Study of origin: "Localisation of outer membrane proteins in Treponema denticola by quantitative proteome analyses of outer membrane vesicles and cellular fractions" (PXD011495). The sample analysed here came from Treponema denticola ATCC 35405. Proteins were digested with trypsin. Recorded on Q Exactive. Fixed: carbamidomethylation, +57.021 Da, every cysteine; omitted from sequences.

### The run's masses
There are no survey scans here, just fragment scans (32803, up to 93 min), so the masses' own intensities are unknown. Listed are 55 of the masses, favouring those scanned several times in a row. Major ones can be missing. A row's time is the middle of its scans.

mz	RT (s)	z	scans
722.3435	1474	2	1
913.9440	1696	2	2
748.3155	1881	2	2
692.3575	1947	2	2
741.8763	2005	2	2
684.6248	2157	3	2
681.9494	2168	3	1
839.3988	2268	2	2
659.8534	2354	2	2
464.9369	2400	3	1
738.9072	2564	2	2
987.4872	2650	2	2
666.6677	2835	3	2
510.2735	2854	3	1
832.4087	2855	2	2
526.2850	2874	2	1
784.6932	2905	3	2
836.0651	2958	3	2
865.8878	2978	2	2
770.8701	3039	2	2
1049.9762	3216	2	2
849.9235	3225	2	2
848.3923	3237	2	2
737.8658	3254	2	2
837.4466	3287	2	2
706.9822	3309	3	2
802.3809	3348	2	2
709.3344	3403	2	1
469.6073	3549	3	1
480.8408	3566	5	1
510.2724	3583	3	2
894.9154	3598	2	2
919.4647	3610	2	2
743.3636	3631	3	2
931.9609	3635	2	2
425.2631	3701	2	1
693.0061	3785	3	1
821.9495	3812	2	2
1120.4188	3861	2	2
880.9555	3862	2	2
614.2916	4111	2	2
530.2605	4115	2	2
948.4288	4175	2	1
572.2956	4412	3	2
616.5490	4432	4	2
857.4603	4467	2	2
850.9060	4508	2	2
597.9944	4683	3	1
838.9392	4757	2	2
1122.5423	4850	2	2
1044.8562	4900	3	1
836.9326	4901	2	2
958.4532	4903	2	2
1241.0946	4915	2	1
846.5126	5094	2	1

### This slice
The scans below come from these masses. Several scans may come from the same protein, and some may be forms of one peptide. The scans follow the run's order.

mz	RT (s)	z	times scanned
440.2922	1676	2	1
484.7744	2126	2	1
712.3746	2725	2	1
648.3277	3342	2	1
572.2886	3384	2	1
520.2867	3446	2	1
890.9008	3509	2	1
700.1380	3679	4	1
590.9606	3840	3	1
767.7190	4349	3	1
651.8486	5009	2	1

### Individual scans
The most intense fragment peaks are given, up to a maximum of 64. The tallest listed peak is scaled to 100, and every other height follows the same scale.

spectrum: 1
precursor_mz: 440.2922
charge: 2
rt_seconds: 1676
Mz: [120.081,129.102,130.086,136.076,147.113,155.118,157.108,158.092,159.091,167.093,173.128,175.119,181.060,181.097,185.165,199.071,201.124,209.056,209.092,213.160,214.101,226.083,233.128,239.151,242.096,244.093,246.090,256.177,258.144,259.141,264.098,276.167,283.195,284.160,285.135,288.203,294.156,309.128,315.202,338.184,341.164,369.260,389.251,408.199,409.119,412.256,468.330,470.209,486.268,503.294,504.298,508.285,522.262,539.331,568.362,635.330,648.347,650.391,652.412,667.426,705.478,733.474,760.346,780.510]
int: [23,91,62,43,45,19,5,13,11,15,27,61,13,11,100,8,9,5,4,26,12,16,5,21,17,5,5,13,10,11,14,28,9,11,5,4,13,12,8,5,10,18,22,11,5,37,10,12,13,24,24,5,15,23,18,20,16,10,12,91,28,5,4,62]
Ions assigned: 147.113 = y1 +K | 315.202 = y3 +PA | 412.256 = y4 +P | 568.362 = y5 +R | 667.426 = y6 +V | 780.510 = y7 +L | 213.160 = b2 +VL | 468.330 = b4 +VR | 283.195 = b5++ +P | 733.474 = b7 +PA | 129.102 = y1-H2O | 130.086 = y1-NH3 | 201.124 = y2-NH3 | 276.167 = y5-NH3++ | 185.165 = a2 | 705.478 = a7 | 369.260 = int(LVR)
Peptide call: VLVRPPAK
How sure: 0.99

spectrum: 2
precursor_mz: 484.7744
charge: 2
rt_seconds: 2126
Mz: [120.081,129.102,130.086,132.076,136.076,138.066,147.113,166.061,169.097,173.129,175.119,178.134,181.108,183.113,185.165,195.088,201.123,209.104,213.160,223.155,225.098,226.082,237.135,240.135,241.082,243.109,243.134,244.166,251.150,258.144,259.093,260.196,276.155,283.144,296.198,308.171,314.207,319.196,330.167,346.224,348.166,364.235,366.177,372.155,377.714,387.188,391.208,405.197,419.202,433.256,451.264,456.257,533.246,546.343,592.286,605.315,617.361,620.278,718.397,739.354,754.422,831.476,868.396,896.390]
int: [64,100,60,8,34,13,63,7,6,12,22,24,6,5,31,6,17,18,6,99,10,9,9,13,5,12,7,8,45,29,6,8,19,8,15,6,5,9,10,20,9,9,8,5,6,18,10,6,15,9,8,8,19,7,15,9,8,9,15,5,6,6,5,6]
Ions assigned: 147.113 = y1 +K | 276.155 = y2 +E | 405.197 = y3 +E | 605.315 = y5 +SI | 718.397 = y6 +I | 831.476 = y7 +I | 251.150 = b2 +HI | 364.235 = b3 +I | 451.264 = b4 +S | 129.102 = y1-H2O | 130.086 = y1-NH3 | 258.144 = y2-H2O | 387.188 = y3-H2O | 346.224 = b3-H2O | 433.256 = b4-H2O | 546.343 = b5-H2O | 223.155 = a2 | 296.198 = int(IIS-H2O) | 314.207 = int(IIS) | 330.167 = int(SIE)
Peptide call: HIISIEEK
How sure: 0.99

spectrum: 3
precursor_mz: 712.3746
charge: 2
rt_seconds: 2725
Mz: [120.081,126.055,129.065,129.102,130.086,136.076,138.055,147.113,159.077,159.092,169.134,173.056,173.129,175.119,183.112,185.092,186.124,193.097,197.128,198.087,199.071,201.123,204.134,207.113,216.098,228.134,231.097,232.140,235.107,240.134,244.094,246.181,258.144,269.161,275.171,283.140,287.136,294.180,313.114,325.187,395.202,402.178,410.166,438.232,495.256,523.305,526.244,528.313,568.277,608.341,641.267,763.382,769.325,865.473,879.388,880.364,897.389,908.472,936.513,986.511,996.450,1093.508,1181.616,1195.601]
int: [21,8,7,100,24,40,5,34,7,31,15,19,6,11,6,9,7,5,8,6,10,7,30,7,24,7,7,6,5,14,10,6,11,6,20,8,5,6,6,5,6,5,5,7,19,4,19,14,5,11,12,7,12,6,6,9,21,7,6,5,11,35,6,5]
Ions assigned: 147.113 = y1 +K | 204.134 = y2 +G | 275.171 = y3 +A | 438.232 = y4 +Y | 495.256 = y5 +G | 608.341 = y6 +L | 865.473 = y9 +GSI | 936.513 = y10 +A | 258.144 = b2 +KE | 986.511 = b10 | 129.102 = y1-H2O | 130.086 = y1-NH3 | 186.124 = y2-H2O | 240.134 = b2-H2O | 198.087 = int(AGS-H2O) | 216.098 = int(AGS) | 136.076 = imm. Y
Peptide call: KETEAGSILGYAGK
How sure: 0.99

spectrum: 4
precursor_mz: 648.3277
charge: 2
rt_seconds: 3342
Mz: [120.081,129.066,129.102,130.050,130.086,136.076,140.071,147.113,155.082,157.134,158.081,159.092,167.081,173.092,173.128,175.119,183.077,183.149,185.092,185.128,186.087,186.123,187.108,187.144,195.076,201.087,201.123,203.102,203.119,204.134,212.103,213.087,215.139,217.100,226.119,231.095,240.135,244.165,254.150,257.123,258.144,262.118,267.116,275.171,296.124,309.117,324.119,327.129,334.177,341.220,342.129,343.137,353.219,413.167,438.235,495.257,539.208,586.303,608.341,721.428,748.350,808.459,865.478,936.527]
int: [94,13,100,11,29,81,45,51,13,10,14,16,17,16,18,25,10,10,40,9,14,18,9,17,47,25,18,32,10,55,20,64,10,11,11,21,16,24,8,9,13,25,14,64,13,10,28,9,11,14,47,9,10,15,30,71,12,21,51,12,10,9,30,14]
Relative to scan 3, the neutral mass is about 128.09 Da lighter. Shared peaks include that scan's y1, y2, y3, y4, y5, y6 and y9.
Ions assigned: 147.113 = y1 +K | 204.134 = y2 +G | 275.171 = y3 +A | 438.235 = y4 +Y | 495.257 = y5 +G | 608.341 = y6 +L | 721.428 = y7 +I | 808.459 = y8 +S | 865.478 = y9 +G | 231.095 = b2 +ET | 129.102 = y1-H2O | 130.086 = y1-NH3 | 186.123 = y2-H2O | 187.108 = y2-NH3 | 258.144 = y3-NH3 | 213.087 = b2-H2O | 342.129 = b3-H2O | 413.167 = b4-H2O | 203.102 = a2 | 129.066 = int(AG) | 173.092 = int(EA-CO) | 173.128 = int(SI-CO) | 183.077 = int(EA-H2O) | 201.087 = int(EA) | 201.123 = int(SI) | 334.177 = int(LGY) | 136.076 = imm. Y
Peptide call: ETEAGSILGYAGK
How sure: 0.99

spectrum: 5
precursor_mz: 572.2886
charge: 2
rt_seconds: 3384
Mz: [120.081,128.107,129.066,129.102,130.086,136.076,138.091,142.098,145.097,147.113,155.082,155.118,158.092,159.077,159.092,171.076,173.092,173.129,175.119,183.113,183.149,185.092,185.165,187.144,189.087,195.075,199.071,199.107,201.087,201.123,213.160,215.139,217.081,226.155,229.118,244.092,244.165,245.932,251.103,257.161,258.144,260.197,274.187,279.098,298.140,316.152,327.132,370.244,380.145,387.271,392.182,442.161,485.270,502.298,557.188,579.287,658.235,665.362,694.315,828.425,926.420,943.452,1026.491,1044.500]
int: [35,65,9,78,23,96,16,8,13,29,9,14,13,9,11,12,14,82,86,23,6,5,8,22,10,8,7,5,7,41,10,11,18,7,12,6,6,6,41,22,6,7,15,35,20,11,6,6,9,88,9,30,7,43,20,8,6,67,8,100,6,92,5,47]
Ions assigned: 175.119 = y1 +R | 274.187 = y2 +V | 387.271 = y3 +I | 502.298 = y4 +D | 665.362 = y5 +Y | 828.425 = y6 +Y | 943.452 = y7 +D | 1044.500 = y8 +T | 201.123 = b2 +VT | 316.152 = b3 +D | 158.092 = y1-NH3 | 257.161 = y2-NH3 | 370.244 = y3-NH3 | 485.270 = y4-NH3 | 926.420 = y7-NH3 | 1026.491 = y8-H2O | 183.113 = b2-H2O | 298.140 = b3-H2O | 173.129 = a2 | 185.165 = int(IV-CO) | 189.087 = int(TD-CO) | 199.071 = int(TD-H2O) | 213.160 = int(IV) | 217.081 = int(TD) | 229.118 = int(DI) | 251.103 = int(DY-CO) | 279.098 = int(DY) | 327.132 = int(YY) | 380.145 = int(TDY) | 392.182 = int(YDI) | 442.161 = int(DYY) | 557.188 = int(DYYD) | 136.076 = imm. Y
Peptide call: VTDYYDIVR
How sure: 0.99

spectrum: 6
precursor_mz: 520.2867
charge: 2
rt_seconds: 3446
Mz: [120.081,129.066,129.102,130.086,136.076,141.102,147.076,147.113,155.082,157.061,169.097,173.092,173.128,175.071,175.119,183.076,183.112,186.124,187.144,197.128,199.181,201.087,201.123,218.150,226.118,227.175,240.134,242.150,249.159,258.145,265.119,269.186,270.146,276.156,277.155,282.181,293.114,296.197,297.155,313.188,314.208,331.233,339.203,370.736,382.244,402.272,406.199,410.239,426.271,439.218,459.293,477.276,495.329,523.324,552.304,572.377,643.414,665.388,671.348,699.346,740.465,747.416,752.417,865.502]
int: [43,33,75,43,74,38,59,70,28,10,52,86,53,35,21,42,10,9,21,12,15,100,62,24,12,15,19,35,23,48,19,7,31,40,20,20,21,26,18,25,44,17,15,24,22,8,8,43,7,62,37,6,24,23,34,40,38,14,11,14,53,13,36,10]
Ions assigned: 147.113 = y1 +K | 276.156 = y2 +E | 439.218 = y3 +Y | 552.304 = y4 +L | 665.388 = y5 +L | 752.417 = y6 +S | 865.502 = y7 +L | 175.071 = b2 +SS | 129.102 = y1-H2O | 130.086 = y1-NH3 | 258.145 = y2-H2O | 157.061 = b2-H2O | 270.146 = b3-H2O | 147.076 = a2 | 296.197 = int(LSL-H2O) | 314.208 = int(LSL) | 406.199 = int(LYE) | 136.076 = imm. Y
Peptide call: SSLSLLYEK
How sure: 0.99
Probable co-eluting peptide: EAVPAIGALAK, 2+, precursor 520.31. Ions: 201.087 = b2 | 218.150 = y2 | 331.233 = y3 | 402.272 = y4 | 459.293 = y5 | 572.377 = y6 | 643.414 = y7 | 740.465 = y8

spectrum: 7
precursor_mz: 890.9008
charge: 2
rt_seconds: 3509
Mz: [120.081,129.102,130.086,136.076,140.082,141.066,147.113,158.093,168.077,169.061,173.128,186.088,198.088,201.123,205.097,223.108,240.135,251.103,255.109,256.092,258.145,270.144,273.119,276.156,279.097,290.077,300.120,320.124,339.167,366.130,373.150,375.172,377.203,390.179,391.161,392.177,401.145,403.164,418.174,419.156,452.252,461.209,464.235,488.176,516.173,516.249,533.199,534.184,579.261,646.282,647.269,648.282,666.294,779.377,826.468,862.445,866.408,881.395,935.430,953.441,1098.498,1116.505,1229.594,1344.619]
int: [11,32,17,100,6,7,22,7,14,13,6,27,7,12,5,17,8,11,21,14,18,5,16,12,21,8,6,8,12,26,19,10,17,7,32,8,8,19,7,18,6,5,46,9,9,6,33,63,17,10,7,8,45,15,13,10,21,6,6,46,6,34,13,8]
Ions assigned: 147.113 = y1 +K | 276.156 = y2 +E | 377.203 = y3 +T | 464.235 = y4 +S | 579.261 = y5 +D | 666.294 = y6 +S | 779.377 = y7 +I | 866.408 = y8 +S | 953.441 = y9 +S | 1116.505 = y10 +Y | 1229.594 = y11 +L | 1344.619 = y12 +D | 186.088 = b2 +QG | 273.119 = b3 +S | 129.102 = y1-H2O | 130.086 = y1-NH3 | 258.145 = y2-H2O | 648.282 = y6-H2O | 935.430 = y9-H2O | 1098.498 = y10-H2O | 168.077 = b2-H2O | 169.061 = b2-NH3 | 255.109 = b3-H2O | 256.092 = b3-NH3 | 418.174 = b4-H2O | 419.156 = b4-NH3 | 533.199 = b5-H2O | 534.184 = b5-NH3 | 646.282 = b6-H2O | 647.269 = b6-NH3 | 158.093 = a2 | 881.395 = prec-H2O++ | 173.128 = int(SI-CO) | 201.123 = int(SI) | 223.108 = int(SY-CO) | 251.103 = int(SY) | 279.097 = int(YD) | 366.130 = int(SYD) | 136.076 = imm. Y
Peptide call: QGSYDLYSSISDSTEK as its M+1 isotope
How sure: 0.99

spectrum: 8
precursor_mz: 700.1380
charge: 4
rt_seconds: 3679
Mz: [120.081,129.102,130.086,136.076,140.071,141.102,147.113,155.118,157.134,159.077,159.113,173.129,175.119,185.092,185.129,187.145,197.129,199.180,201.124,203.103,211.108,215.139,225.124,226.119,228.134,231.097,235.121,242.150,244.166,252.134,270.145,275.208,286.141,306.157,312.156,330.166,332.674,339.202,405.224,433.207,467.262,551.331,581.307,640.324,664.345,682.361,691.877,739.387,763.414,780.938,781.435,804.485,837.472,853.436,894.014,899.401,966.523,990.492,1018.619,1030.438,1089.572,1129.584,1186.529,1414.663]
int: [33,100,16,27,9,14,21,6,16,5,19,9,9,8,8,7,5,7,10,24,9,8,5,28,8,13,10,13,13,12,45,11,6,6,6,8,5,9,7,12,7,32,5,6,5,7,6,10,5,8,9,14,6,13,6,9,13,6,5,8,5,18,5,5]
Ions assigned: 147.113 = y1 +K | 275.208 = y2 +K | 159.113 = y4+++ +TV | 804.485 = y7 +SLE | 1018.619 = y9 +TI | 780.938 = y14++ | 837.472 = y15++ +I | 894.014 = y16++ +L | 781.435 = y21+++ | 231.097 = b2 +TE | 129.102 = y1-H2O | 130.086 = y1-NH3 | 203.103 = a2
Peptide call: TEPQIQNTVLINGDKQTISLETVKK
How sure: 0.90
Probable co-eluting peptide: IKESIILDGVMGSDHCPVK, 3+, precursor 700.03. Ions: 640.324 = y5 | 899.401 = y8 | 1030.438 = y9 | 1186.529 = y11

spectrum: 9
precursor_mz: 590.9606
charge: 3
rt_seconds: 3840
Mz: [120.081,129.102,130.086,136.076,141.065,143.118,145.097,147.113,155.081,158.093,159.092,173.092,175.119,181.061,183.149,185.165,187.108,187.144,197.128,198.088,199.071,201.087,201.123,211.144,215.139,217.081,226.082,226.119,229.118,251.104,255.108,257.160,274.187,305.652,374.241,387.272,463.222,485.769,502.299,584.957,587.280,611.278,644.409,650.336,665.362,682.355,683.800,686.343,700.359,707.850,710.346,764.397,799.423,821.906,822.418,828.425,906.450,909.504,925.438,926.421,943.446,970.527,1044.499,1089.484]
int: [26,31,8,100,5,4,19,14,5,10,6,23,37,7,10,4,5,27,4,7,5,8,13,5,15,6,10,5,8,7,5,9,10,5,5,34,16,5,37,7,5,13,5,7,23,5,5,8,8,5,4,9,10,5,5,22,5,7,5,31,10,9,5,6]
Against scan 5, this peptide measures about 627.30 Da heavier. Recurring here: that scan's y1, y2, y3, y4, y5 and y8. Moved by the same mass: scan 5's b2 to 828.425 (b7 here), b3 to 943.446 (b8 here).
Ions assigned: 175.119 = y1 +R | 274.187 = y2 +V | 387.272 = y3 +I | 502.299 = y4 +D | 665.362 = y5 +Y | 1044.499 = y8 +TDY | 650.336 = y10++ +RV | 707.850 = y11++ +D | 764.397 = y12++ +I | 821.906 = y13++ +D | 828.425 = b7 | 943.446 = b8 +D | 158.093 = y1-NH3 | 257.160 = y2-NH3 | 226.082 = b2-H2O | 611.278 = b5-NH3 | 305.652 = b5-H2O++ | 710.346 = b6-NH3 | 925.438 = b8-H2O | 926.421 = b8-NH3 | 463.222 = b8-H2O++ | 1089.484 = b9-NH3 | 683.800 = b11-H2O++ | 584.957 = prec-H2O+++ | 199.071 = int(TD-H2O) | 201.123 = int(VT) | 217.081 = int(TD) | 229.118 = int(DI) | 136.076 = imm. Y
Peptide call: QDIDRVTDYYDIVR
How sure: 0.99

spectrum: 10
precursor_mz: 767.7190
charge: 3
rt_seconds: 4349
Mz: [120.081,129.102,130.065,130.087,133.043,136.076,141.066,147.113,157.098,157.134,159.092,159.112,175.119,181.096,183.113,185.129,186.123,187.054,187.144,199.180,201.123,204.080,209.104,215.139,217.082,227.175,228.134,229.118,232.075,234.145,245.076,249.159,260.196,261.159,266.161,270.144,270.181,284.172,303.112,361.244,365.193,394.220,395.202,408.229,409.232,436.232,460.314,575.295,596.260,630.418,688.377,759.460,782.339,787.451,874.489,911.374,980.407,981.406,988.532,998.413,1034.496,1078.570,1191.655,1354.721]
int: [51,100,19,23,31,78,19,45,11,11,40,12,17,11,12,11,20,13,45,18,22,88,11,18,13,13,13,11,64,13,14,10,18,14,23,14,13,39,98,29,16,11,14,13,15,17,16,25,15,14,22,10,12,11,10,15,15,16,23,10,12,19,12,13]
Ions assigned: 147.113 = y1 +K | 260.196 = y2 +L | 361.244 = y3 +T | 460.314 = y4 +V | 630.418 = y6 +GL | 759.460 = y7 +E | 874.489 = y8 +D | 988.532 = y9 +N | 228.134 = b2 +VQ | 365.193 = b3 +H | 436.232 = b4 +A | 596.260 = b5 +C | 782.339 = b6 +W | 911.374 = b7 +E | 998.413 = b8 +S | 129.102 = y1-H2O | 130.087 = y1-NH3 | 980.407 = b8-H2O | 270.181 = int(GLV) | 133.043 = imm. C(cam) | 159.092 = imm. W | 981.406 = b8-H2O isotope
Peptide call: VQHACWESVTINDEGLVTLK as its M+2 isotope
How sure: 0.99

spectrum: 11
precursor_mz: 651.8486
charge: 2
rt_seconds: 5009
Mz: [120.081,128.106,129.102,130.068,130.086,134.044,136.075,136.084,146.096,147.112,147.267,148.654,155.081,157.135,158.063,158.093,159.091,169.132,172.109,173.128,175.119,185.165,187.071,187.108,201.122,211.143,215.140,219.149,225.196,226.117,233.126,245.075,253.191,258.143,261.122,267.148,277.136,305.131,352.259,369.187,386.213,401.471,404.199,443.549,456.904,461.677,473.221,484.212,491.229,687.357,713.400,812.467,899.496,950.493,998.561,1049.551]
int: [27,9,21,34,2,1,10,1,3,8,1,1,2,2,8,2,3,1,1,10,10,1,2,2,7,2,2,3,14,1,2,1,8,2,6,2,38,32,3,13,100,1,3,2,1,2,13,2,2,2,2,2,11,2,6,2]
Ions assigned: 175.119 = y1 +R | 386.213 = y4 +PGG | 713.400 = y7 +VID | 812.467 = y8 +V | 899.496 = y9 +S | 998.561 = y10 +V | 158.063 = b1 +[Delta:H(2)C(2)]-M | 305.131 = b2 +F | 404.199 = b3 +V | 491.229 = b4 +S | 158.093 = y1-NH3 | 369.187 = y4-NH3 | 484.212 = y5-NH3 | 473.221 = b4-H2O | 130.068 = a1 | 277.136 = a2 | 155.081 = int(PG) | 187.108 = int(VS) | 120.081 = imm. F
Peptide call: [Delta:H(2)C(2)]-MFVSVVIDPGGR
How sure: 0.90

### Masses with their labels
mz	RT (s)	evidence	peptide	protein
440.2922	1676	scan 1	VLVRPPAK	CRISPR-associated protein Cas2 (Q73L19)
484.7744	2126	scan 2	HIISIEEK	Peptidase M23 domain-containing protein (Q73LD6)
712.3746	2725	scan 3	KETEAGSILGYAGK	Peptidase M23 domain-containing protein (Q73LD6)
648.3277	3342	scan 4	ETEAGSILGYAGK	Peptidase M23 domain-containing protein (Q73LD6)
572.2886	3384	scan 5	VTDYYDIVR	CRISPR-associated protein Cas2 (Q73L19)
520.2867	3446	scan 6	SSLSLLYEK	Peptidase M23 domain-containing protein (Q73LD6)
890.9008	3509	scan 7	QGSYDLYSSISDSTEK as its M+1 isotope	Peptidase M23 domain-containing protein (Q73LD6)
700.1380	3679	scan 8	TEPQIQNTVLINGDKQTISLETVKK	Peptidase M23 domain-containing protein (Q73LD6)
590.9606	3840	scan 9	QDIDRVTDYYDIVR	CRISPR-associated protein Cas2 (Q73L19)
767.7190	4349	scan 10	VQHACWESVTINDEGLVTLK as its M+2 isotope	CRISPR-associated protein Cas2 (Q73L19)
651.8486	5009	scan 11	[Delta:H(2)C(2)]-MFVSVVIDPGGR	CRISPR-associated protein Cas2 (Q73L19)

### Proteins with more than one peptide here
- Scans 1, 5, 9, 10 and 11: 5 peptides of CRISPR-associated protein Cas2 (TDE_2047, Q73L19). These scans cover residues 1-12, 30-63 and 86-93 of its 97 residues.
- Scans 2, 3, 4, 6, 7 and 8: 6 peptides of Peptidase M23 domain-containing protein (TDE_1929, Q73LD6). These scans cover residues 61-68, 107-120, 155-179, 182-197 and 238-246 of its 285 residues.